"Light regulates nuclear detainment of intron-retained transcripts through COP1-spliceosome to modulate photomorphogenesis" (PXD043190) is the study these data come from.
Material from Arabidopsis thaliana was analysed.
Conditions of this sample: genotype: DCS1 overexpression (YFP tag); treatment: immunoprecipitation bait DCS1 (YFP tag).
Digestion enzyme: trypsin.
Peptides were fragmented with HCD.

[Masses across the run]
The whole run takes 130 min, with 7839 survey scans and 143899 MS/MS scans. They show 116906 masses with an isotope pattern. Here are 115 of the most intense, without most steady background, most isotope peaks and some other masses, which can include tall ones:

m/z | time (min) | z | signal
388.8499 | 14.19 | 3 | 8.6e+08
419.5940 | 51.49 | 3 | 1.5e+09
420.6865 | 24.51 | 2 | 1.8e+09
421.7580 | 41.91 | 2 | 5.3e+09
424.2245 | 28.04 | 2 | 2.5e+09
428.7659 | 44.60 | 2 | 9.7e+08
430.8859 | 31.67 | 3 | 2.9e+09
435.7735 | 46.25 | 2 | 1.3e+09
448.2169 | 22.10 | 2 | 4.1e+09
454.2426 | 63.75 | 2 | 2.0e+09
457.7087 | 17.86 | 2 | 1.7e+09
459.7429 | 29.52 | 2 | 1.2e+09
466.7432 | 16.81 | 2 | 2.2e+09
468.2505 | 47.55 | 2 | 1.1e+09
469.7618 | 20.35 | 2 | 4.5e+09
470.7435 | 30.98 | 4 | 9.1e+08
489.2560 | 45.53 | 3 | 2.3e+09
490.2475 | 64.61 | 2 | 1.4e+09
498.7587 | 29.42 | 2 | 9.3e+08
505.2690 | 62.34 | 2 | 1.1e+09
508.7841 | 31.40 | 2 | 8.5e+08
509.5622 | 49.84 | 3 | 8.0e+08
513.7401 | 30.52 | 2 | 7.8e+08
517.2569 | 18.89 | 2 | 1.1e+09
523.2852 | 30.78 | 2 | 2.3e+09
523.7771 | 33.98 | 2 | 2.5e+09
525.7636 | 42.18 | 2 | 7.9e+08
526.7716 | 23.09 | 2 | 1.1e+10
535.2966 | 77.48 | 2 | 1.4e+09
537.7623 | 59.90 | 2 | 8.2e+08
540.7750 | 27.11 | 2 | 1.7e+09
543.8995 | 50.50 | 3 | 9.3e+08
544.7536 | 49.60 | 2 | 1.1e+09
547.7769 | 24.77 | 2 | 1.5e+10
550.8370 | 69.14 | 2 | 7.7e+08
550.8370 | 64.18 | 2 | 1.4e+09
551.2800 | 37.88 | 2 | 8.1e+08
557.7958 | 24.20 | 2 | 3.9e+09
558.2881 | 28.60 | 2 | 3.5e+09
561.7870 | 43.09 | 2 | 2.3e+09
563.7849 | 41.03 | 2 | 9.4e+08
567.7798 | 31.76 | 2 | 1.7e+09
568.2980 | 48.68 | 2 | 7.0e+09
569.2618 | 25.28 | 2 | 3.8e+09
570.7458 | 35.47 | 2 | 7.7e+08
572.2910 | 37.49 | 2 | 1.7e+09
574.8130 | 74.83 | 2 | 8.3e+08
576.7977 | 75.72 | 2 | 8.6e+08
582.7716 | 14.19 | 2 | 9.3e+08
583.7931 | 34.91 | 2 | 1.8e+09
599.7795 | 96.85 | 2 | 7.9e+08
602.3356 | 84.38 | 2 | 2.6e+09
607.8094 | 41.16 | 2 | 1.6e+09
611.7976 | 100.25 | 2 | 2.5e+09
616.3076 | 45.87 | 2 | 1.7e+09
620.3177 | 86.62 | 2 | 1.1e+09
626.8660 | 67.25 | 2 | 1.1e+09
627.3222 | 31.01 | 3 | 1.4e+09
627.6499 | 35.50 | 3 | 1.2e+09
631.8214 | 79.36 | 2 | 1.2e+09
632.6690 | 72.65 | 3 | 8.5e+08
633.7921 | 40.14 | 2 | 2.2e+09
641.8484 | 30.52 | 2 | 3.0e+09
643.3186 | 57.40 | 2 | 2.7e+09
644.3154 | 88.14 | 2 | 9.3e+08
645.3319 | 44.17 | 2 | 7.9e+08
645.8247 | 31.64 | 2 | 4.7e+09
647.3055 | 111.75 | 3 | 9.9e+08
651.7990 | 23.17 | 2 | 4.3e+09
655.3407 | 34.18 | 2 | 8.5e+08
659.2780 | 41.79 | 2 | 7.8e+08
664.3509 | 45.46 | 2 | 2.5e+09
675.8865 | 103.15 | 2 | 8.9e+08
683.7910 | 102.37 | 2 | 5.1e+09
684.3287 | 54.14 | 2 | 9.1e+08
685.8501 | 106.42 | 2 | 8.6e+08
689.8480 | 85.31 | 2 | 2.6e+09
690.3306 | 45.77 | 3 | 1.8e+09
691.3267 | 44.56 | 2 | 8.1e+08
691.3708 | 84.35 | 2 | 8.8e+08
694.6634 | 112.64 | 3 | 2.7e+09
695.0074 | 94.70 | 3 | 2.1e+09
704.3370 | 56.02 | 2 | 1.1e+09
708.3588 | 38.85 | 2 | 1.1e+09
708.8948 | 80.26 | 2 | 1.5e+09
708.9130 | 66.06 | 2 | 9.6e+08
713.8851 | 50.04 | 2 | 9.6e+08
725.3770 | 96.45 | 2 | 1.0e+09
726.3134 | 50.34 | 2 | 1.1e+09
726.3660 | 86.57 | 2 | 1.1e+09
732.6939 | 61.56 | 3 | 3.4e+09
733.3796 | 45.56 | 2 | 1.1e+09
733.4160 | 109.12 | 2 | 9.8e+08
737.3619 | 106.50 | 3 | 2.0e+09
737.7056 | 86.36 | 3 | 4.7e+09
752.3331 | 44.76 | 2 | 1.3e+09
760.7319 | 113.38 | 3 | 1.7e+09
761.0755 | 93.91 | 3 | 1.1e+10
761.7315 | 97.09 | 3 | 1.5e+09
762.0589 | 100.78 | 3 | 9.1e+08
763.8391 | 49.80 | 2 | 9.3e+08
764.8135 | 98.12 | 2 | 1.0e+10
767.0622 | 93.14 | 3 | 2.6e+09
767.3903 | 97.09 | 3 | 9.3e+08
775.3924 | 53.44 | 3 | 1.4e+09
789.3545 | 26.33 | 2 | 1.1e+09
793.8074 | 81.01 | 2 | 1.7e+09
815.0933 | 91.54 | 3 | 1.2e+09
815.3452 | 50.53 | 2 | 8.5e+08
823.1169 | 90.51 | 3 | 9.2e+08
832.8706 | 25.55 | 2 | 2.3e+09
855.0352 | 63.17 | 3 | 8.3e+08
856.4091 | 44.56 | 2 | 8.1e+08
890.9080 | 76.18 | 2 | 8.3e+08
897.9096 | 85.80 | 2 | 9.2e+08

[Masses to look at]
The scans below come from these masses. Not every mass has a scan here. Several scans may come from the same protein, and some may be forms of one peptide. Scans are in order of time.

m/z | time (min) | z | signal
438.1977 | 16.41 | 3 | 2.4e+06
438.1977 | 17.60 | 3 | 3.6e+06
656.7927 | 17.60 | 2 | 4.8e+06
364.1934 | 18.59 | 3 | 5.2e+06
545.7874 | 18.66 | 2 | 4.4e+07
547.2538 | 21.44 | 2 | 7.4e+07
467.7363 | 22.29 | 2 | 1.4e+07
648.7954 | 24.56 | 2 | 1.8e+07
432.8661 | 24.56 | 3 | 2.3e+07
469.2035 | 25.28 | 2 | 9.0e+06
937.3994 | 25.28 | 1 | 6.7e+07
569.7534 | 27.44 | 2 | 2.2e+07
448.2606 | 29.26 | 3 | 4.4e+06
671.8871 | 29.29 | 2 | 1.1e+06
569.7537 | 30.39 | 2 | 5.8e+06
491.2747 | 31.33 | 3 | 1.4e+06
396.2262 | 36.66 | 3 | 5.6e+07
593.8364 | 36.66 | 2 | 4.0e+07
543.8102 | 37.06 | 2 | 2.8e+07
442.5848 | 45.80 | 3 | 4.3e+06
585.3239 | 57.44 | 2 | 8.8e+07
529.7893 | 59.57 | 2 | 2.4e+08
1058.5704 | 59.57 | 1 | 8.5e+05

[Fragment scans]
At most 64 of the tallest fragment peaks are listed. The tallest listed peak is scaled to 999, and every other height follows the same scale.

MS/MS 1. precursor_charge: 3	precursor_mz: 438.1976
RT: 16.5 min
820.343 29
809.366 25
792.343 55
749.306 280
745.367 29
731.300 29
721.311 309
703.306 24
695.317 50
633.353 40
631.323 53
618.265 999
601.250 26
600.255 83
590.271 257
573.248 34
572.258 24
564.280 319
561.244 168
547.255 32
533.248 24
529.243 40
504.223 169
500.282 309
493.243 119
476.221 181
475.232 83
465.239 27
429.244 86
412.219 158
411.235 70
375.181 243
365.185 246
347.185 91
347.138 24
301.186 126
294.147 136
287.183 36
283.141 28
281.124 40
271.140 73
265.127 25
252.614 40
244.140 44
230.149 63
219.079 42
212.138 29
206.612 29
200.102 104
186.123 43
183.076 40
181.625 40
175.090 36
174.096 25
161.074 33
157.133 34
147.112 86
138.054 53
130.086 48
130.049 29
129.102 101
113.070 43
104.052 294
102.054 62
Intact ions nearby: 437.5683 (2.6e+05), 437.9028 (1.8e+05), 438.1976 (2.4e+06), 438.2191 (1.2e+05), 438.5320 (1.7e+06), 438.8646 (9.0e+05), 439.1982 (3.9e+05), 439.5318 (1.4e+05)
Peptide: RSMEGGMAQAM(+15.99)K
Match confidence: firm, 99%
Could also be: none
Peak labels: y1 at 147.11; y2 at 294.15; y3 at 365.19; y4 at 493.24; y5 at 564.28; y6 at 695.32; y8 at 809.37; b2 at 244.14; b3 at 375.18; b4 at 504.22; b4++ at 252.61; b5 at 561.24; b5++ at 281.12; b6 at 618.27; b7 at 749.31; b8 at 820.34; y1-H2O at 129.10; y1-NH3 at 130.09; y2-CH4SO at 230.15; y3-CH4SO at 301.19; y4-CH4SO at 429.24; y4-H2O at 475.23; y4-NH3 at 476.22; y5-CH4SO at 500.28; y5-NH3 at 547.26; y6-CH4SO at 631.32; y8-CH4SO at 745.37; y8-NH3 at 792.34; b6-H2O at 600.26; b7-H2O at 731.30; a3 at 347.19; a5 at 533.25; a6 at 590.27; a7 at 721.31; internal AQ at 200.10; internal SM at 219.08; internal AQA at 271.14; internal QAM(+15.99) at 347.14; immonium E at 102.05; immonium M at 104.05

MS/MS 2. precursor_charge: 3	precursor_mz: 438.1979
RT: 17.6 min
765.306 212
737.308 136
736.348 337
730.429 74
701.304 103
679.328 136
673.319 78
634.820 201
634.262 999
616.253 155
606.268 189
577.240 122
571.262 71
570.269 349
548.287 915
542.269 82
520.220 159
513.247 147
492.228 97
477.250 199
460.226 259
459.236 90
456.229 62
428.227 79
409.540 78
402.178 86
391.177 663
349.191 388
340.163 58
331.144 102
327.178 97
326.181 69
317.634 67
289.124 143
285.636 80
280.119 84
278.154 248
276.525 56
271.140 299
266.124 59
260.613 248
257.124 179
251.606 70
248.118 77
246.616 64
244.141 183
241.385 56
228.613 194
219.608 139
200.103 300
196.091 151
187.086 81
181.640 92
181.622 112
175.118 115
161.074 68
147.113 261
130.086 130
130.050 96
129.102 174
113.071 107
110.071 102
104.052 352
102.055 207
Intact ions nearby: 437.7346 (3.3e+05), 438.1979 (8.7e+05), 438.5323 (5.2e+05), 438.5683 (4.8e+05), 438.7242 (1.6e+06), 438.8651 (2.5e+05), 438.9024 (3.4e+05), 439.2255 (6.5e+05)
Peptide: RSM(+15.99)EGGMAQAMK
Match confidence: firm, 99%
Could also be: none
Peak labels: y1 at 147.11; y2 at 278.15; y3 at 349.19; y4 at 477.25; y5 at 548.29; y6 at 679.33; y6++ at 340.16; y7 at 736.35; b2 at 244.14; b3 at 391.18; b3++ at 196.09; b4 at 520.22; b4++ at 260.61; b5 at 577.24; b5++ at 289.12; b6 at 634.26; b6++ at 317.63; b7 at 765.31; y1-H2O at 129.10; y1-NH3 at 130.09; y4-H2O at 459.24; y4-NH3 at 460.23; b3-CH4SO at 327.18; b3-H2O++ at 187.09; b4-H2O++ at 251.61; b5-H2O++ at 280.12; b6-H2O at 616.25; b7-CH4SO at 701.30; a6 at 606.27; a7 at 737.31; internal AQ at 200.10; internal AQA at 271.14; internal MAQ at 331.14; internal MAQA at 402.18; immonium E at 102.06; immonium M at 104.05

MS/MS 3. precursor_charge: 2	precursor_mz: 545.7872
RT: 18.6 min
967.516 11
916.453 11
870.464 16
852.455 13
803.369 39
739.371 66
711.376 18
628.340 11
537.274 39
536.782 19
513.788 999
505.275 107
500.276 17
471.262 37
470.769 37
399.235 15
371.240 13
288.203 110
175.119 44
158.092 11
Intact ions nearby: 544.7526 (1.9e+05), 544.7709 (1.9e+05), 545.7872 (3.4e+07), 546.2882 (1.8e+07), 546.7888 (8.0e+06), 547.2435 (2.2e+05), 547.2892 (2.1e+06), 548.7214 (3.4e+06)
Peptide: RLEM(+15.99)QELR
Match confidence: good, 90%
Could also be: none
Peak labels: y1 at 175.12; y2 at 288.20; b3 at 399.24; b6 at 803.37; b7 at 916.45; y1-NH3 at 158.09; y5-CH4SO at 628.34; y7-CH4SO at 870.46; b6-CH4SO at 739.37; b7-CH4SO at 852.46; a3 at 371.24; precursor-CH4SO++ at 513.79; precursor-H2O++ at 536.78; precursor-NH3++ at 537.27

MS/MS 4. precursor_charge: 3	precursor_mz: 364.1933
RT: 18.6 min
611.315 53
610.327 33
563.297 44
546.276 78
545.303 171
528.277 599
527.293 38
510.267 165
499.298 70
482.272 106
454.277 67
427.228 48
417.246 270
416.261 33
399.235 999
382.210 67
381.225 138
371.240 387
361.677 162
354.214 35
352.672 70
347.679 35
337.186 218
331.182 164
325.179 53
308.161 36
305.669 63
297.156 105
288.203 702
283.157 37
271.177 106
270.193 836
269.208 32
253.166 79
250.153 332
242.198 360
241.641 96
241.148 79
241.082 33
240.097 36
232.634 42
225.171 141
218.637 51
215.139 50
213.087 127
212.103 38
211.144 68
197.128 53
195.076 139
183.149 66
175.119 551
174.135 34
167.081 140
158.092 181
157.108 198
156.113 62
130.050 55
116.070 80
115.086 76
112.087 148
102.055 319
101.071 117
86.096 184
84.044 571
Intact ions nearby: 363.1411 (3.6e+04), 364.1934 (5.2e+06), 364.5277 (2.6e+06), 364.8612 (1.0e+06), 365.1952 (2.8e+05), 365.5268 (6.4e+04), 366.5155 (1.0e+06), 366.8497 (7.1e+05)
The same neutral mass as scan 3, at another charge and at about the same time. Shared peaks include scan 3's b3, y1 and y2.
Peptide: RLEM(+15.99)QELR
Match confidence: firm, 99%
Could also be: none
Peak labels: y1 at 175.12; y2 at 288.20; y3 at 417.25; y4 at 545.30; b2 at 270.19; b3 at 399.24; b4 at 546.28; y1-H2O at 157.11; y1-NH3 at 158.09; y2-NH3 at 271.18; y4-H2O at 527.29; y4-NH3 at 528.28; b2-NH3 at 253.17; b3-H2O at 381.23; b3-NH3 at 382.21; b4-CH4SO at 482.27; b5-CH4SO at 610.33; a2 at 242.20; a3 at 371.24; immonium E-H2O at 84.04; immonium L/I at 86.10; immonium Q at 101.07; immonium E at 102.06; immonium R-NH3 at 112.09

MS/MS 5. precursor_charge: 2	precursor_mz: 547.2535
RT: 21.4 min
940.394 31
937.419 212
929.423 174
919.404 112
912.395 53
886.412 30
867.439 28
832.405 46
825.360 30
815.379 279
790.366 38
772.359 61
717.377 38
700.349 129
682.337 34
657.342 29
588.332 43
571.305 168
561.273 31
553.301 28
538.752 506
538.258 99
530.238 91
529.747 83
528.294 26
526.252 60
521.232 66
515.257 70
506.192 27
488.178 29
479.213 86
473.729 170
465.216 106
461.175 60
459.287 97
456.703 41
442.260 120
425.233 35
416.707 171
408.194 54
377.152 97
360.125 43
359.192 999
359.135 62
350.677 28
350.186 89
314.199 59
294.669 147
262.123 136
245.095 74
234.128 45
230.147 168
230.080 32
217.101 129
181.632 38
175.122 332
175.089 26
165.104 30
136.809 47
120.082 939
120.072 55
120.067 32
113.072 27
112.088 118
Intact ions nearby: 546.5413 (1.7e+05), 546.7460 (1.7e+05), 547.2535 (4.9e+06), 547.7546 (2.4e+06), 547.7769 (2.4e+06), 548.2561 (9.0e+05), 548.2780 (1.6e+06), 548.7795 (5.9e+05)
Peptide: FNDEEQRR
Match confidence: firm, 99%
Could also be: none
Peak labels: y1 at 175.12; y3 at 459.29; y4 at 588.33; y4++ at 294.67; y5 at 717.38; y5++ at 359.19; y6 at 832.41; y6++ at 416.71; y7++ at 473.73; b2 at 262.12; b3 at 377.15; b4 at 506.19; b7 at 919.40; y2-NH3 at 314.20; y3-NH3 at 442.26; y4-NH3 at 571.31; y5-NH3 at 700.35; y5-H2O++ at 350.19; y5-NH3++ at 350.68; y6-NH3 at 815.38; y6-NH3++ at 408.19; y7-NH3 at 929.42; y7-NH3++ at 465.22; b2-NH3 at 245.10; b3-NH3 at 360.13; a2 at 234.13; precursor-H2O++ at 538.26; precursor-NH3++ at 538.75; internal ND at 230.08; immonium R-NH3 at 112.09; immonium F at 120.08

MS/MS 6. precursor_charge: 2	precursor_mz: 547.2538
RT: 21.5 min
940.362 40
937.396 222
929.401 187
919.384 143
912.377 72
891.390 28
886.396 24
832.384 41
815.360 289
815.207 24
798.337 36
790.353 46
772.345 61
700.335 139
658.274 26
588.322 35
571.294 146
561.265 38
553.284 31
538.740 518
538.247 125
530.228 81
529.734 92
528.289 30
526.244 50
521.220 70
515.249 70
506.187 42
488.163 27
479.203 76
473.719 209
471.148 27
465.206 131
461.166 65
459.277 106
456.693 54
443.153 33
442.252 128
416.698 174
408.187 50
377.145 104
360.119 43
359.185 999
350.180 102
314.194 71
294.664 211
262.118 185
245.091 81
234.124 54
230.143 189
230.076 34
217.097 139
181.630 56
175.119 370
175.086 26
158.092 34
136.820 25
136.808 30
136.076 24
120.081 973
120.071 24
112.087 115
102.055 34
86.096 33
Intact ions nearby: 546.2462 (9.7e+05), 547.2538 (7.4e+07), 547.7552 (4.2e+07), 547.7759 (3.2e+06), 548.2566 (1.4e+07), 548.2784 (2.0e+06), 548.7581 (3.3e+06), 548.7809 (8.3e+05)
The same precursor as scan 5 and at about the same time. Recurring here: scan 5's b7, y1, y3, y4, y4++, y5++, y6++ and y7++.
Peptide: FNDEEQRR
Match confidence: firm, 99%
Could also be: none
Peak labels: y1 at 175.12; y3 at 459.28; y4 at 588.32; y4++ at 294.66; y5++ at 359.19; y6 at 832.38; y6++ at 416.70; y7++ at 473.72; b2 at 262.12; b3 at 377.15; b4 at 506.19; b7 at 919.38; y1-NH3 at 158.09; y2-NH3 at 314.19; y3-NH3 at 442.25; y4-NH3 at 571.29; y5-NH3 at 700.34; y5-H2O++ at 350.18; y6-NH3 at 815.36; y6-NH3++ at 408.19; y7-NH3 at 929.40; y7-NH3++ at 465.21; b2-NH3 at 245.09; b3-NH3 at 360.12; a2 at 234.12; a7 at 891.39; precursor-H2O++ at 538.25; precursor-NH3++ at 538.74; internal ND at 230.08; internal NDEE at 488.16; immonium E at 102.06; immonium R-NH3 at 112.09; immonium F at 120.08

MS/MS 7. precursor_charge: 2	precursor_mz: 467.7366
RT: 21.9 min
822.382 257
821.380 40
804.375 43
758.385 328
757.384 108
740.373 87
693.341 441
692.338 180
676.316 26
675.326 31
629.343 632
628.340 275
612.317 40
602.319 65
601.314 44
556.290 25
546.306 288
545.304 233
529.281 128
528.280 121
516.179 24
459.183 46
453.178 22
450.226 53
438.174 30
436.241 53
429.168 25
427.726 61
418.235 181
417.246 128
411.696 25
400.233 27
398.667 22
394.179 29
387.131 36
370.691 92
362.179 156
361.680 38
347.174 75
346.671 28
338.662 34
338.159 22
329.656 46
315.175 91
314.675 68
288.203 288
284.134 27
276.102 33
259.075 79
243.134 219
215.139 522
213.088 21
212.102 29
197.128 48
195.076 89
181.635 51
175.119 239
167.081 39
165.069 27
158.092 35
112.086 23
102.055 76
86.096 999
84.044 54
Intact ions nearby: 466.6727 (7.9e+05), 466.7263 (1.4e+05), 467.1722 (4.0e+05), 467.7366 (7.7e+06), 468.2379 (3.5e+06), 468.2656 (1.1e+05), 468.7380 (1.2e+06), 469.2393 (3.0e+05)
Relative to scan 4, this peptide measures about 156.10 Da lighter. The peaks in common include scan 4's y1, y2, y3 and y4. Shifted by that mass: that scan's b3 to 243.13 (b2 here).
Peptide: LEM(+15.99)QELR
Match confidence: good, 95%
Could also be: none
Peak labels: y1 at 175.12; y2 at 288.20; y3 at 417.25; y4 at 545.30; y5 at 692.34; y5++ at 346.67; y6 at 821.38; b2 at 243.13; y1-NH3 at 158.09; y4-NH3 at 528.28; y5-CH4SO at 628.34; y5-CH4SO++ at 314.68; y5-NH3++ at 338.16; y6-CH4SO at 757.38; a2 at 215.14; internal M(+15.99)Q at 276.10; immonium E-H2O at 84.04; immonium L/I at 86.10; immonium E at 102.06; immonium R-NH3 at 112.09

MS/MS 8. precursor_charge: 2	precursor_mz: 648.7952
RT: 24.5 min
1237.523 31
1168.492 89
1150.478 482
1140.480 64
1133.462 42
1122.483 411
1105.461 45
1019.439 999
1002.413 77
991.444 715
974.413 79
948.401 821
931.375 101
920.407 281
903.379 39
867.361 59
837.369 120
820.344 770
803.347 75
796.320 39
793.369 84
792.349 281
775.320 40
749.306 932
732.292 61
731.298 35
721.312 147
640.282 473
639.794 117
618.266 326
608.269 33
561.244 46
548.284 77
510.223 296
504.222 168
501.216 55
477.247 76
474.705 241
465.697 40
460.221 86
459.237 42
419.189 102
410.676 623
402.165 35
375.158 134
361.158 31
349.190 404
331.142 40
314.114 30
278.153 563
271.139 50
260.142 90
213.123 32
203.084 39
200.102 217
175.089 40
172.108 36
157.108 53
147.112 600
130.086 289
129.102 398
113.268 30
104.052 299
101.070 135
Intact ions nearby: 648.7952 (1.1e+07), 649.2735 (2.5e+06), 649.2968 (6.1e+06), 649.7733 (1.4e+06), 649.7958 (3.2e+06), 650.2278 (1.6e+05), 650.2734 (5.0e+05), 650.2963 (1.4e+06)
Against scan 1, this peptide measures about 16.00 Da lighter. Shared peaks include scan 1's b4, b5, b6, b7, b8 and y1. Shifted by that mass: that scan's y2 to 278.15, y3 to 349.19, y4 to 477.25, y5 to 548.28, y8 to 793.37.
Peptide: RSMEGGMAQAMK
Match confidence: firm, 99%
Could also be: none
Peak labels: y1 at 147.11; y2 at 278.15; y3 at 349.19; y4 at 477.25; y5 at 548.28; y8 at 793.37; y11 at 1140.48; b4 at 504.22; b5 at 561.24; b6 at 618.27; b7 at 749.31; b7++ at 375.16; b8 at 820.34; b8++ at 410.68; b9 at 948.40; b9++ at 474.71; b10 at 1019.44; b10++ at 510.22; b11 at 1150.48; y1-H2O at 129.10; y1-NH3 at 130.09; y2-H2O at 260.14; y4-H2O at 459.24; y4-NH3 at 460.22; y11-H2O at 1122.48; b7-H2O at 731.30; b8-NH3++ at 402.17; b9-NH3 at 931.38; b9-H2O++ at 465.70; b10-NH3 at 1002.41; b10-H2O++ at 501.22; b11-NH3 at 1133.46; a7 at 721.31; a8 at 792.35; a9 at 920.41; a10 at 991.44; precursor-H2O++ at 639.79; precursor-NH3++ at 640.28; internal AQ-CO at 172.11; internal MA-CO at 175.09; internal AQ at 200.10; internal MA at 203.08; internal AQA at 271.14; internal MAQ at 331.14; immonium Q at 101.07; immonium M at 104.05

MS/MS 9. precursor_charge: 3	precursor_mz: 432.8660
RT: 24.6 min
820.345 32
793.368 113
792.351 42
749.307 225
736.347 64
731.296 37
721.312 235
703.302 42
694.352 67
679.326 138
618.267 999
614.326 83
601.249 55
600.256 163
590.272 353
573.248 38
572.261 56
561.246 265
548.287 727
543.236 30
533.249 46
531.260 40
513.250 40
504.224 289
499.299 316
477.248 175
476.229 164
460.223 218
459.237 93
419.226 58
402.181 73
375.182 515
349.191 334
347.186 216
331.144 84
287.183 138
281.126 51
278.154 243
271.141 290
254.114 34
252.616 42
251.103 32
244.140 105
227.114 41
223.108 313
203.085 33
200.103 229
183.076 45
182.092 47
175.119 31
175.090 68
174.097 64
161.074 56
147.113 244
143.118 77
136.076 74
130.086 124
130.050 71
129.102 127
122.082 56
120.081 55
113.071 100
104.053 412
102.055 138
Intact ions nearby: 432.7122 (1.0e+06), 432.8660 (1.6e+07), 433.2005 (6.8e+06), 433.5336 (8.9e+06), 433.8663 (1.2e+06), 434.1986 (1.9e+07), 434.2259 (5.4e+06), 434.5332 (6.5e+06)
The same neutral mass as scan 8, in a different charge state and at about the same time. The peaks in common include scan 8's b7, b8, y1, y2, y3, y4, y5 and y8.
Peptide: RSMEGGMAQAMK
Match confidence: firm, 99%
Could also be: none
Peak labels: y1 at 147.11; y2 at 278.15; y3 at 349.19; y4 at 477.25; y5 at 548.29; y6 at 679.33; y7 at 736.35; y8 at 793.37; b2 at 244.14; b3 at 375.18; b4 at 504.22; b4++ at 252.62; b5 at 561.25; b5++ at 281.13; b6 at 618.27; b7 at 749.31; b8 at 820.35; y1-H2O at 129.10; y1-NH3 at 130.09; y4-H2O at 459.24; y4-NH3 at 460.22; y5-NH3 at 531.26; b2-NH3 at 227.11; b5-H2O at 543.24; b6-H2O at 600.26; b7-H2O at 731.30; a3 at 347.19; a4 at 476.23; a5 at 533.25; a6 at 590.27; a7 at 721.31; a8 at 792.35; internal MA-CO at 175.09; internal AQ at 200.10; internal MA at 203.09; internal AQA at 271.14; internal MAQ at 331.14; internal MAQA at 402.18; immonium E at 102.06; immonium M at 104.05

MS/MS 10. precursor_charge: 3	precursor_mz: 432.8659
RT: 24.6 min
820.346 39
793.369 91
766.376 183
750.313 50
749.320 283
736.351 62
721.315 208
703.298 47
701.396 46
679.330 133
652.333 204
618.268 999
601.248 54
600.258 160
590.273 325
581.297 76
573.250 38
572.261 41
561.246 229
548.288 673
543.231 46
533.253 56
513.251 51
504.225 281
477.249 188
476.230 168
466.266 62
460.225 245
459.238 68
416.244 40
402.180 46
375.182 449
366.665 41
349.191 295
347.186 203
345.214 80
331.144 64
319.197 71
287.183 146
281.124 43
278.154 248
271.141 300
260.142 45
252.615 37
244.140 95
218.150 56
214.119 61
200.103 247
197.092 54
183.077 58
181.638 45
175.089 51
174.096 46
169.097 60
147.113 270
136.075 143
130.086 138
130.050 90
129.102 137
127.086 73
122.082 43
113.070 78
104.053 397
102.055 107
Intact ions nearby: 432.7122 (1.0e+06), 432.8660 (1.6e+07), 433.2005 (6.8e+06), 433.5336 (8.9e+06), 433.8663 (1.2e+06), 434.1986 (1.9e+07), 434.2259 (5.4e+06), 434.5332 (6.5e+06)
The same neutral mass as scan 8, at another charge and at about the same time. Shared peaks include that scan's b6, b8, y1, y2, y3, y4, y5 and y8.
Peptide: RSMEGGMAQAMK
Match confidence: firm, 99%
Could also be: none
Peak labels: y1 at 147.11; y2 at 278.15; y3 at 349.19; y4 at 477.25; y5 at 548.29; y6 at 679.33; y7 at 736.35; y8 at 793.37; b2 at 244.14; b3 at 375.18; b4 at 504.23; b4++ at 252.62; b5 at 561.25; b5++ at 281.12; b6 at 618.27; b8 at 820.35; y1-H2O at 129.10; y1-NH3 at 130.09; y2-H2O at 260.14; y4-H2O at 459.24; y4-NH3 at 460.23; b5-H2O at 543.23; b6-H2O at 600.26; b6-NH3 at 601.25; a3 at 347.19; a4 at 476.23; a5 at 533.25; a6 at 590.27; internal AQ at 200.10; internal AQA at 271.14; internal MAQ at 331.14; internal MAQA at 402.18; immonium E at 102.06; immonium M at 104.05

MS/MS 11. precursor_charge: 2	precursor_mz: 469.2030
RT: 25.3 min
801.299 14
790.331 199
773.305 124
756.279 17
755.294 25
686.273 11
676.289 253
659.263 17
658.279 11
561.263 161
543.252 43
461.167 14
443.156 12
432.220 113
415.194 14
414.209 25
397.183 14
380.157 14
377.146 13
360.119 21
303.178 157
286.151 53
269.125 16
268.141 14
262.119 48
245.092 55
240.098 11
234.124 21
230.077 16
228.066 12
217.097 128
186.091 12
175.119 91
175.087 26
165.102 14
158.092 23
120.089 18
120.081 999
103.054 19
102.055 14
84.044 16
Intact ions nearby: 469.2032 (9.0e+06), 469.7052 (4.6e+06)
Relative to scan 5, this peptide measures about 156.10 Da lighter. Shared peaks include that scan's b2, b3 and y1. Moved by the same mass: that scan's y3 to 303.18 (y2 here), y4 to 432.22 (y3 here), y5 to 561.26 (y4 here), y6 to 676.29 (y5 here).
Peptide: FNDEEQR
Match confidence: firm, 99%
Could also be: none
Peak labels: y1 at 175.12; y2 at 303.18; y3 at 432.22; y4 at 561.26; y5 at 676.29; y6 at 790.33; b2 at 262.12; b3 at 377.15; y1-NH3 at 158.09; y2-NH3 at 286.15; y3-H2O at 414.21; y3-NH3 at 415.19; y4-H2O at 543.25; y5-H2O at 658.28; y5-NH3 at 659.26; y6-NH3 at 773.31; b2-NH3 at 245.09; b3-NH3 at 360.12; a2 at 234.12; internal ND at 230.08; immonium E-H2O at 84.04; immonium E at 102.06; immonium F at 120.08

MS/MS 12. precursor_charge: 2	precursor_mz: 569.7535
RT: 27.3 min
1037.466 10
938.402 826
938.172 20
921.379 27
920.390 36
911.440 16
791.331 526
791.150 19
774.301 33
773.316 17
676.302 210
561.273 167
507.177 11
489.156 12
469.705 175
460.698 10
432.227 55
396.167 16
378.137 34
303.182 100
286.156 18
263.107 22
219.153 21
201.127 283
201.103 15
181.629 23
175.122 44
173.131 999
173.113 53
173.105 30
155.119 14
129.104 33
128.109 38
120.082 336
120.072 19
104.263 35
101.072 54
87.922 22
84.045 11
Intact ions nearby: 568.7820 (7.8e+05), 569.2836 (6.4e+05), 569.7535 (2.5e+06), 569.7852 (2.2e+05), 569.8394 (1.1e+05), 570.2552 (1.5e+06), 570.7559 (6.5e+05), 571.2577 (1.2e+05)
Against scan 11, the neutral mass is about 201.10 Da heavier. Shared peaks include scan 11's y1, y2, y3, y4 and y5.
Peptide: TVFN(+0.98)DEEQR
Match confidence: firm, 99%
Could also be: none
Peak labels: y1 at 175.12; y2 at 303.18; y3 at 432.23; y4 at 561.27; y5 at 676.30; y6 at 791.33; y6++ at 396.17; y7 at 938.40; y7++ at 469.71; y8 at 1037.47; b2 at 201.13; y2-NH3 at 286.16; y6-H2O at 773.32; y6-NH3 at 774.30; y7-H2O at 920.39; y7-NH3 at 921.38; y7-H2O++ at 460.70; a2 at 173.13; internal FN(+0.98) at 263.11; internal FN(+0.98)D at 378.14; internal N(+0.98)DEE at 489.16; immonium E-H2O at 84.05; immonium Q at 101.07; immonium F at 120.08

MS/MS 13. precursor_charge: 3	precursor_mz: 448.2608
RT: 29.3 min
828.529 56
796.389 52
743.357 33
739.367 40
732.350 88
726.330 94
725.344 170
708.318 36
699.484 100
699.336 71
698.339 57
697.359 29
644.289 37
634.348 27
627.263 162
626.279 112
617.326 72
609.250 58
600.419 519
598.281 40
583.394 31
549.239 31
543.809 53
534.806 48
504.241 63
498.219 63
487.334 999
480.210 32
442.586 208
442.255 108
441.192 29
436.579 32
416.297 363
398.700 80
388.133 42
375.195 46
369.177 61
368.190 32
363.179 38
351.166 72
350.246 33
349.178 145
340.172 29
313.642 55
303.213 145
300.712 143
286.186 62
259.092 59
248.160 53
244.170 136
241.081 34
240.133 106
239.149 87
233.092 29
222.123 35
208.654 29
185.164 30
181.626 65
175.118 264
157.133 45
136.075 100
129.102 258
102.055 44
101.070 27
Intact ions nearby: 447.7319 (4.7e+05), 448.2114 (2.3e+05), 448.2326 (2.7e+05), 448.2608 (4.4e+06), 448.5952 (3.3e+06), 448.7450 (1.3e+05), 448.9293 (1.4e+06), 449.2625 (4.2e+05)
Peptide: QKEEEVLALKR
Match confidence: firm, 99%
Could also be: none
Peak labels: y1 at 175.12; y2 at 303.21; y3 at 416.30; y3++ at 208.65; y4 at 487.33; y4++ at 244.17; y5 at 600.42; y5++ at 300.71; y6 at 699.48; y6++ at 350.25; y7 at 828.53; y9++ at 543.81; b5 at 644.29; b6 at 743.36; y2-NH3 at 286.19; y5-NH3 at 583.39; y9-H2O++ at 534.81; b2-H2O at 239.15; b2-NH3 at 240.13; b3-H2O at 368.19; b3-NH3 at 369.18; b4-NH3 at 498.22; b5-H2O at 626.28; b5-NH3 at 627.26; b5-H2O++ at 313.64; b6-H2O at 725.34; b6-NH3 at 726.33; b6-H2O++ at 363.18; a1 at 101.07; precursor-H2O+++ at 442.26; precursor-NH3+++ at 442.59; internal EE-H2O at 241.08; internal EE at 259.09; internal EEE at 388.13; immonium E at 102.06

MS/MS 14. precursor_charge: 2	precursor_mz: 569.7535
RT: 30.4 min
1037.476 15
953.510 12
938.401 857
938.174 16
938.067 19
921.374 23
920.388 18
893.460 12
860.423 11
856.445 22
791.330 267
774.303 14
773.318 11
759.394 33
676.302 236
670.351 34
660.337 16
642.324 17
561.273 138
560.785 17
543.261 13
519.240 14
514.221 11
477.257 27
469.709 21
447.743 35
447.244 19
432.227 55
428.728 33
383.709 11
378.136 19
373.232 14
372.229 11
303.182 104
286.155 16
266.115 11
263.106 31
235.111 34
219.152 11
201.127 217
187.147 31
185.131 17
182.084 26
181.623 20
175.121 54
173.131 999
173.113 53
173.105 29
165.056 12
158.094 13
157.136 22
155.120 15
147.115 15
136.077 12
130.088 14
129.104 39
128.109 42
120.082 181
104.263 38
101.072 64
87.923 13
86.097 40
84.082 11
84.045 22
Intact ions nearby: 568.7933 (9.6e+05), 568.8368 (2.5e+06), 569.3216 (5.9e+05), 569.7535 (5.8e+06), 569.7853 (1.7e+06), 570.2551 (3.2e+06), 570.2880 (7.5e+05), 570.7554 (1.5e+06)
The same precursor as scan 12, but 3 min later. The peaks in common include scan 12's y2, y3, y4, y5, y6, y7, y7++ and y8.
Peptide: TVFN(+0.98)DEEQR
Match confidence: firm, 99%
Could also be: none
Peak labels: y1 at 175.12; y2 at 303.18; y3 at 432.23; y4 at 561.27; y5 at 676.30; y6 at 791.33; y7 at 938.40; y7++ at 469.71; y8 at 1037.48; y8++ at 519.24; b2 at 201.13; y1-NH3 at 158.09; y2-NH3 at 286.16; y4-H2O at 543.26; y6-H2O at 773.32; y6-NH3 at 774.30; y7-H2O at 920.39; y7-NH3 at 921.37; a2 at 173.13; internal FN(+0.98)-CO at 235.11; internal FN(+0.98) at 263.11; internal FN(+0.98)D at 378.14; immonium E-H2O at 84.05; immonium Q at 101.07; immonium F at 120.08

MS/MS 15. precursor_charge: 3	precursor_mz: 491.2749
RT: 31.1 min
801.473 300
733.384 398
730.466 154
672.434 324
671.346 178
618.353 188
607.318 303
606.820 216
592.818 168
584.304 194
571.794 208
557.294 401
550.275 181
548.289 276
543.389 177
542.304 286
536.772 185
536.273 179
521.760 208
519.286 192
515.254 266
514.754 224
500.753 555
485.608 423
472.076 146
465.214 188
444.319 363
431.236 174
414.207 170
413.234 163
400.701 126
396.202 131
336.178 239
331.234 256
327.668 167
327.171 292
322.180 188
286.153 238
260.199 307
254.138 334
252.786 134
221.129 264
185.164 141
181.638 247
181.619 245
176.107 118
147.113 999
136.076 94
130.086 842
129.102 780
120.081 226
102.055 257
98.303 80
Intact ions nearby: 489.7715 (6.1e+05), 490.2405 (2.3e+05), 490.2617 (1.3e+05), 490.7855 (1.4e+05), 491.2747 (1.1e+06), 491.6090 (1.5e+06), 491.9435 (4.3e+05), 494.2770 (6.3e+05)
Peptide: ERQKEEEVLALK
Match confidence: firm, 99%
Could also be: none
Peak labels: y1 at 147.11; y2 at 260.20; y3 at 331.23; y4 at 444.32; y5 at 543.39; y6 at 672.43; y7 at 801.47; b2 at 286.15; b3 at 414.21; b4 at 542.30; b5 at 671.35; b5++ at 336.18; b6++ at 400.70; b7++ at 465.21; b8++ at 514.75; b10++ at 606.82; y1-H2O at 129.10; y1-NH3 at 130.09; b3-H2O at 396.20; b5-H2O++ at 327.17; b5-NH3++ at 327.67; a1 at 102.06; precursor-NH3+++ at 485.61; b8++ M+1 at 515.25; b10++ M+1 at 607.32

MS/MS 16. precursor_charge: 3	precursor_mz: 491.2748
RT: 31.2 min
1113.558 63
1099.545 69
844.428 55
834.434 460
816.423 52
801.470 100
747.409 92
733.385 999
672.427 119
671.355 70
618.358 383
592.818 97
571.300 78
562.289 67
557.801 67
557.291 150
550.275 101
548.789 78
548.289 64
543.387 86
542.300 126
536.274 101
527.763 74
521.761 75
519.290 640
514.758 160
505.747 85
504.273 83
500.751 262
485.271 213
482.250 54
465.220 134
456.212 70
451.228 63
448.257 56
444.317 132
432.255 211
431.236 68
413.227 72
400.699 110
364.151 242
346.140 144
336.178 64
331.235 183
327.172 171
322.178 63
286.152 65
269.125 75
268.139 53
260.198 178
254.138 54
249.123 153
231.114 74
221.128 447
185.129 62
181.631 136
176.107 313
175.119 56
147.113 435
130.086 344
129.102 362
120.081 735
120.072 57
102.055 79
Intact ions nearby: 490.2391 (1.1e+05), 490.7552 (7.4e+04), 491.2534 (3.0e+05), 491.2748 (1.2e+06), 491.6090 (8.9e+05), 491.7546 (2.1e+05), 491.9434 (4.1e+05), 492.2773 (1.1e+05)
Same precursor as scan 15 and at about the same time. Recurring here: that scan's b8++, y1, y2, y3, y4, y5, y6 and y7.
Peptide: ERQKEEEVLALK
Match confidence: firm, 99%
Could also be: none
Peak labels: y1 at 147.11; y2 at 260.20; y3 at 331.24; y4 at 444.32; y5 at 543.39; y6 at 672.43; y7 at 801.47; b2 at 286.15; b4 at 542.30; b5 at 671.36; b5++ at 336.18; b6++ at 400.70; b7++ at 465.22; b8++ at 514.76; b9++ at 571.30; y1-H2O at 129.10; y1-NH3 at 130.09; b2-H2O at 268.14; b2-NH3 at 269.13; b5-H2O++ at 327.17; b7-H2O++ at 456.21; b8-H2O++ at 505.75; b9-H2O++ at 562.29; a1 at 102.06; precursor-H2O+++ at 485.27

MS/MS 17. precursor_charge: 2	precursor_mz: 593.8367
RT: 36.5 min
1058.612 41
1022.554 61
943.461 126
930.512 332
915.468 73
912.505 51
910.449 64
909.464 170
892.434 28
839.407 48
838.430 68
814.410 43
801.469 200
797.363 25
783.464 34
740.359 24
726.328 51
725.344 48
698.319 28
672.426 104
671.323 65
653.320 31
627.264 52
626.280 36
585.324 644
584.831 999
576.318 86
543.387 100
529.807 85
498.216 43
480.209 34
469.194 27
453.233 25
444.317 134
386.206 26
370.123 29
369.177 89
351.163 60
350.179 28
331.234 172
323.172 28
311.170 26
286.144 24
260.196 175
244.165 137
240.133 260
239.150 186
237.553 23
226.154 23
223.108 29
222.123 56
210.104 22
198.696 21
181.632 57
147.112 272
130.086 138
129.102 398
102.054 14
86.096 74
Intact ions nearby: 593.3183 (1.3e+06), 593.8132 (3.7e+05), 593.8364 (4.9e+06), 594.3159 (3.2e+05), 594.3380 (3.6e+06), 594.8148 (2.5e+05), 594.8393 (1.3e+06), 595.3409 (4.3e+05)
Relative to scan 13, this peptide measures about 156.10 Da lighter. Shifted by that mass: that scan's y2 to 147.11 (y1 here), y3 to 260.20 (y2 here), y4 to 331.23 (y3 here), y5 to 444.32 (y4 here), y6 to 543.39 (y5 here).
Peptide: QKEEEVLALK
Match confidence: firm, 99%
Could also be: none
Peak labels: y1 at 147.11; y2 at 260.20; y3 at 331.23; y4 at 444.32; y5 at 543.39; y6 at 672.43; y7 at 801.47; y8 at 930.51; y9 at 1058.61; y9++ at 529.81; b3 at 386.21; y1-H2O at 129.10; y1-NH3 at 130.09; y7-H2O at 783.46; y8-H2O at 912.51; b2-H2O at 239.15; b2-NH3 at 240.13; b3-NH3 at 369.18; b4-NH3 at 498.22; b5-H2O at 626.28; b5-NH3 at 627.26; b6-H2O at 725.34; b6-NH3 at 726.33; b7-H2O at 838.43; b7-NH3 at 839.41; b8-H2O at 909.46; b8-NH3 at 910.45; b9-H2O at 1022.55; precursor-H2O++ at 584.83; precursor-NH3++ at 585.32; immonium L/I at 86.10; immonium E at 102.05

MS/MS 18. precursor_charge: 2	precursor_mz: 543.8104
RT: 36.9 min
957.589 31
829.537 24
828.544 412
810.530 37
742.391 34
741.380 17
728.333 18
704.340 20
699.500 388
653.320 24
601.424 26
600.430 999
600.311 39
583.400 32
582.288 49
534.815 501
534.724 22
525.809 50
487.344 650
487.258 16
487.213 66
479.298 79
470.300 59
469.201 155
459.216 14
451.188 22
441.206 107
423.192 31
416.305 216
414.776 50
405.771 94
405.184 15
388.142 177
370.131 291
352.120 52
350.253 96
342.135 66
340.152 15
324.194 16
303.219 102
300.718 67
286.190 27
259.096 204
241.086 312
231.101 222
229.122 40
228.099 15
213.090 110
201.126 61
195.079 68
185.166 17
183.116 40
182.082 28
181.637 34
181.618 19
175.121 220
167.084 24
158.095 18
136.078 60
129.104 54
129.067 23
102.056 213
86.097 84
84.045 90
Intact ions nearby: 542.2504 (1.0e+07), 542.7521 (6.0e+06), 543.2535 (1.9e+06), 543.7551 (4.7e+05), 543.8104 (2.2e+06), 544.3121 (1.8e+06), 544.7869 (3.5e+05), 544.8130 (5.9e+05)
Compared with scan 13, this peptide measures about 256.15 Da lighter. The peaks in common include that scan's y2, y3, y4, y5, y5++, y6, y6++ and y7. Shifted by that mass: scan 13's b5 to 388.14 (b3 here), b6 to 487.21 (b4 here).
Peptide: EEEVLALKR
Match confidence: firm, 99%
Could also be: none
Peak labels: y1 at 175.12; y2 at 303.22; y3 at 416.31; y4 at 487.34; y5 at 600.43; y5++ at 300.72; y6 at 699.50; y6++ at 350.25; y7 at 828.54; y7++ at 414.78; y8 at 957.59; y8++ at 479.30; b2 at 259.10; b3 at 388.14; b4 at 487.21; y1-NH3 at 158.10; y2-NH3 at 286.19; y5-NH3 at 583.40; y7-H2O at 810.53; y7-H2O++ at 405.77; b2-H2O at 241.09; b3-H2O at 370.13; b4-H2O at 469.20; b5-H2O at 582.29; b6-H2O at 653.32; a1 at 102.06; a2 at 231.10; a4 at 459.22; precursor-H2O++ at 534.82; internal EV-CO at 201.13; internal EV at 229.12; immonium E-H2O at 84.05; immonium L/I at 86.10

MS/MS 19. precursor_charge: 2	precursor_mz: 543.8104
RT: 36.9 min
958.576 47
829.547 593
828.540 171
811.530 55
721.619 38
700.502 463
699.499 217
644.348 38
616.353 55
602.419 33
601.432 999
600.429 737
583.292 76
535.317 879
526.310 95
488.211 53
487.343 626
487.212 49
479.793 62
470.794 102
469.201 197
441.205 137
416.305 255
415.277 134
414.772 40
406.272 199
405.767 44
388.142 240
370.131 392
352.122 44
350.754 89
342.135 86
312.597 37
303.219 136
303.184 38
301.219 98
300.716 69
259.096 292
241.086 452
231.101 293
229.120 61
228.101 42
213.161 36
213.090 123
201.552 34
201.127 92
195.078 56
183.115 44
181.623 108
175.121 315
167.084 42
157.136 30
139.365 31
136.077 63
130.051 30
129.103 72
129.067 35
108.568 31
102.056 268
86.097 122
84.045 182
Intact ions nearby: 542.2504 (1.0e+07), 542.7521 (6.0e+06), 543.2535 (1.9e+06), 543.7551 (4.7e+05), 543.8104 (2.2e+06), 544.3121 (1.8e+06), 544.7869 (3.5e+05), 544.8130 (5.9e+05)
Same precursor as scan 18 and at about the same time. Shared peaks include scan 18's y2, y3, y4, y5, y5++, y6, y7 and y7++.
Peptide: EEEVLALKR
Match confidence: firm, 99%
Could also be: none
Peak labels: y1 at 175.12; y2 at 303.22; y3 at 416.31; y4 at 487.34; y5 at 600.43; y5++ at 300.72; y6 at 699.50; y7 at 828.54; y7++ at 414.77; b2 at 259.10; b3 at 388.14; b4 at 487.21; y7-H2O++ at 405.77; b2-H2O at 241.09; b3-H2O at 370.13; b4-H2O at 469.20; a1 at 102.06; a2 at 231.10; internal EV-CO at 201.13; internal VL at 213.16; internal EV at 229.12; immonium E-H2O at 84.05; immonium L/I at 86.10

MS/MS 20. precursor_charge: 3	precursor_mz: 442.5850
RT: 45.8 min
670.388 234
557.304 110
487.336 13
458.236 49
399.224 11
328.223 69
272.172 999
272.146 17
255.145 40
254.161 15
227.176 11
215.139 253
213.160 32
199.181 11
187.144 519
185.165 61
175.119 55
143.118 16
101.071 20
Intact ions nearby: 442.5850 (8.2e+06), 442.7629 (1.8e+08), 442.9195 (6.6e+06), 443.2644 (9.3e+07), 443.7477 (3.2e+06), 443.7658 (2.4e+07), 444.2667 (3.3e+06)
Peptide: (-17.03)-QKEEEVLALKR
Match confidence: tentative, 60%
Could also be: none
Peak labels: y1 at 175.12; y4 at 487.34; immonium Q at 101.07
Probable second peptide in the scan: TLLVADPR [z=2] - b2 at 215.14; y2 at 272.17; b3 at 328.22; y4 at 458.24; y5 at 557.30; y6 at 670.39

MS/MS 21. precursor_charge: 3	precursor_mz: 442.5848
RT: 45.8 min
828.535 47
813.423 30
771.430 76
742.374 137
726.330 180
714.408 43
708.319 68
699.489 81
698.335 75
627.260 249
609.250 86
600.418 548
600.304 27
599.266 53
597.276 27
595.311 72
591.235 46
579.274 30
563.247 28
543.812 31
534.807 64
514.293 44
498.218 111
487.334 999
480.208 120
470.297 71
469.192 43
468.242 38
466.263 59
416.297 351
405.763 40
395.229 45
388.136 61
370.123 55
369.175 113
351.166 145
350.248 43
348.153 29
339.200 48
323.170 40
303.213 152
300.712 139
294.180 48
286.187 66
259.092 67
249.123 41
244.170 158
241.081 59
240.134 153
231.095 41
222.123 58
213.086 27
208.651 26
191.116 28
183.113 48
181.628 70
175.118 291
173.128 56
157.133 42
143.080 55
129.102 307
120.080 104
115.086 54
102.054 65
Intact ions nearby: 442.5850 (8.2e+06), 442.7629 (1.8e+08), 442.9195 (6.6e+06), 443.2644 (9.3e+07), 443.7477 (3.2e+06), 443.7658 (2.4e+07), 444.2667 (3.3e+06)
Against scan 13, this peptide measures about 17.03 Da lighter. Recurring here: that scan's y4, y4++, y5, y5++, y6, y6++, y7 and y9++. Moved by the same mass: that scan's b5 to 627.26, b6 to 726.33.
Peptide: (-17.03)-QKEEEVLALKR
Match confidence: firm, 99%
Could also be: none
Peak labels: y1 at 175.12; y2 at 303.21; y3 at 416.30; y3++ at 208.65; y4 at 487.33; y4++ at 244.17; y5 at 600.42; y5++ at 300.71; y6 at 699.49; y6++ at 350.25; y7 at 828.54; y9++ at 543.81; b2 at 240.13; b3 at 369.18; b4 at 498.22; b5 at 627.26; b6 at 726.33; y2-NH3 at 286.19; y7-H2O++ at 405.76; y9-H2O++ at 534.81; b2-H2O at 222.12; b3-H2O at 351.17; b4-H2O at 480.21; b5-H2O at 609.25; b6-H2O at 708.32; a5 at 599.27; a6 at 698.34; internal EE-CO at 231.10; internal EE-H2O at 241.08; internal EE at 259.09; internal EEE-H2O at 370.12; internal EEE at 388.14; immonium E at 102.05

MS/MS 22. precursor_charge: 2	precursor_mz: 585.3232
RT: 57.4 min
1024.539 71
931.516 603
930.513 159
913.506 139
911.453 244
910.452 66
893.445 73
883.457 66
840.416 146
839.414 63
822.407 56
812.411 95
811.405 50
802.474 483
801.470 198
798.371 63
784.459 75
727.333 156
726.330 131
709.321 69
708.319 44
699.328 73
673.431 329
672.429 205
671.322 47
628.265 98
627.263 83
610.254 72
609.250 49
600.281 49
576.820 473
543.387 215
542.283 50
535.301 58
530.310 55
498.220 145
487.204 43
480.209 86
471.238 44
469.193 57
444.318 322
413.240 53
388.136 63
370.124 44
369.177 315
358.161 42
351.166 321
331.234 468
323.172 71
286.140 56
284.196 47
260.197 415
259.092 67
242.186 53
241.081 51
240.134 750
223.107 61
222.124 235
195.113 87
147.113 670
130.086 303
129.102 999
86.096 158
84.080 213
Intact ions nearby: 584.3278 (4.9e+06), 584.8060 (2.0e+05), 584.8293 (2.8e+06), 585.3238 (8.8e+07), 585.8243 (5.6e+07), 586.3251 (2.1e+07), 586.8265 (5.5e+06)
Relative to scan 17, this peptide measures about 17.03 Da lighter. The peaks in common include scan 17's y1, y2, y3, y4, y5, y6, y7 and y8. Shifted by that mass: that scan's b3 to 369.18.
Peptide: (-17.03)-QKEEEVLALK
Match confidence: firm, 99%
Could also be: none
Peak labels: y1 at 147.11; y2 at 260.20; y3 at 331.23; y4 at 444.32; y5 at 543.39; y6 at 672.43; y7 at 801.47; y8 at 930.51; b2 at 240.13; b3 at 369.18; b4 at 498.22; b5 at 627.26; b6 at 726.33; b7 at 839.41; b8 at 910.45; y1-H2O at 129.10; y1-NH3 at 130.09; y2-H2O at 242.19; b2-H2O at 222.12; b2-NH3 at 223.11; b3-H2O at 351.17; b4-H2O at 480.21; b5-H2O at 609.25; b6-H2O at 708.32; internal EE-H2O at 241.08; internal EE at 259.09; internal VLA at 284.20; internal EEV at 358.16; internal EEE-H2O at 370.12; internal EEE at 388.14; internal EVLA at 413.24; internal EEEV at 487.20; immonium K-NH3 at 84.08; immonium L/I at 86.10

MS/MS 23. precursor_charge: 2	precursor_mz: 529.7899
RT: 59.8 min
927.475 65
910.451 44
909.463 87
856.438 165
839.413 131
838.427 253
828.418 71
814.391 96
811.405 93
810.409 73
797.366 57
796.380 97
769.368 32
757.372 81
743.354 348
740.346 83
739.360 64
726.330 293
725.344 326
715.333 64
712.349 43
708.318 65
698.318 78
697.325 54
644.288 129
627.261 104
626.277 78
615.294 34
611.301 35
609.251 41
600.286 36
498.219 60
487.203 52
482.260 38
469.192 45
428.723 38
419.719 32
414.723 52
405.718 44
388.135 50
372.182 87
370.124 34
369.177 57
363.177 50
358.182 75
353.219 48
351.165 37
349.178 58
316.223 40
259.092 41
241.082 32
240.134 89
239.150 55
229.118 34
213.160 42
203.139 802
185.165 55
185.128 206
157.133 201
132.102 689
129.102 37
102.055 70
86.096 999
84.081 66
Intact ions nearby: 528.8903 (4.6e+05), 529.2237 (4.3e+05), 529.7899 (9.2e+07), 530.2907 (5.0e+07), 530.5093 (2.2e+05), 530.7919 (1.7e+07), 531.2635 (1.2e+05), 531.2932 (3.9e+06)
Against scan 17, the neutral mass is about 128.09 Da lighter. Shifted by that mass: scan 17's y2 to 132.10 (y1 here), y3 to 203.14 (y2 here), y4 to 316.22 (y3 here).
Peptide: QKEEEVLAL
Match confidence: firm, 99%
Could also be: none
Peak labels: y1 at 132.10; y2 at 203.14; y3 at 316.22; b5 at 644.29; b6 at 743.35; b6++ at 372.18; b7 at 856.44; b7++ at 428.72; b8 at 927.48; y2-H2O at 185.13; b2-H2O at 239.15; b2-NH3 at 240.13; b3-NH3 at 369.18; b4-NH3 at 498.22; b5-H2O at 626.28; b5-NH3 at 627.26; b6-H2O at 725.34; b6-NH3 at 726.33; b6-H2O++ at 363.18; b7-H2O at 838.43; b7-NH3 at 839.41; b7-H2O++ at 419.72; b8-H2O at 909.46; b8-NH3 at 910.45; internal VL-CO at 185.17; internal VL at 213.16; internal EV at 229.12; internal EE-H2O at 241.08; internal EE at 259.09; internal EEE-H2O at 370.12; internal EEE at 388.14; internal EEEV at 487.20; immonium K-NH3 at 84.08; immonium L/I at 86.10; immonium E at 102.06

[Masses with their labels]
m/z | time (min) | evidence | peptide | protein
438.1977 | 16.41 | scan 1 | RSMEGGMAQAM(+15.99)K | MGN6.19
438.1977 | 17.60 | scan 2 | RSM(+15.99)EGGMAQAMK | MGN6.19
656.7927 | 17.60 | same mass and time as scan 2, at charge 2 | RSM(+15.99)EGGMAQAMK | MGN6.19
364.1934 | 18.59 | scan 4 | RLEM(+15.99)QELR | MGN6.19
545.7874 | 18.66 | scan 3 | RLEM(+15.99)QELR | MGN6.19
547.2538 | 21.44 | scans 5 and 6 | FNDEEQRR | MGN6.19
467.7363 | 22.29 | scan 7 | LEM(+15.99)QELR | MGN6.19
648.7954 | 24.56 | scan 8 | RSMEGGMAQAMK | MGN6.19
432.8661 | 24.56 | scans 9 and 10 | RSMEGGMAQAMK | MGN6.19
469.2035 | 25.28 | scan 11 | FNDEEQR | MGN6.19
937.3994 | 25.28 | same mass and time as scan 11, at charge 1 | FNDEEQR | MGN6.19
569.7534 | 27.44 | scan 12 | TVFN(+0.98)DEEQR | MGN6.19
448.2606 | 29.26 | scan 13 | QKEEEVLALKR | MGN6.19
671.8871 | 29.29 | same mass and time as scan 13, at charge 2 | QKEEEVLALKR | MGN6.19
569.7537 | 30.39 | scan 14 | TVFN(+0.98)DEEQR | MGN6.19
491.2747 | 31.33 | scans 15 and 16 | ERQKEEEVLALK | MGN6.19
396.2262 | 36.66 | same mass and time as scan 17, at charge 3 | QKEEEVLALK | MGN6.19
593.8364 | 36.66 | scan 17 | QKEEEVLALK | MGN6.19
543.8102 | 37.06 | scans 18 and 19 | EEEVLALKR | MGN6.19
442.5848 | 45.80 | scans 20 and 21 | (-17.03)-QKEEEVLALKR | MGN6.19
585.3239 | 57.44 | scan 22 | (-17.03)-QKEEEVLALK | MGN6.19
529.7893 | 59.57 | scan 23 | QKEEEVLAL | MGN6.19
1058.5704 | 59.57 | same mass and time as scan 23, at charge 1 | QKEEEVLAL | MGN6.19

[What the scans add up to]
- Scans 1, 2, 3, 4, 5, 6, 7, 8, 9, 10, 11, 12, 13, 14, 15, 16, 17, 18, 19, 21, 22 and 23: 11 peptides of Nucleic acid-binding protein (MGN6.19, F4JXC2). These scans cover residues 277-317 of its 351 residues. Scan 20 may belong here too.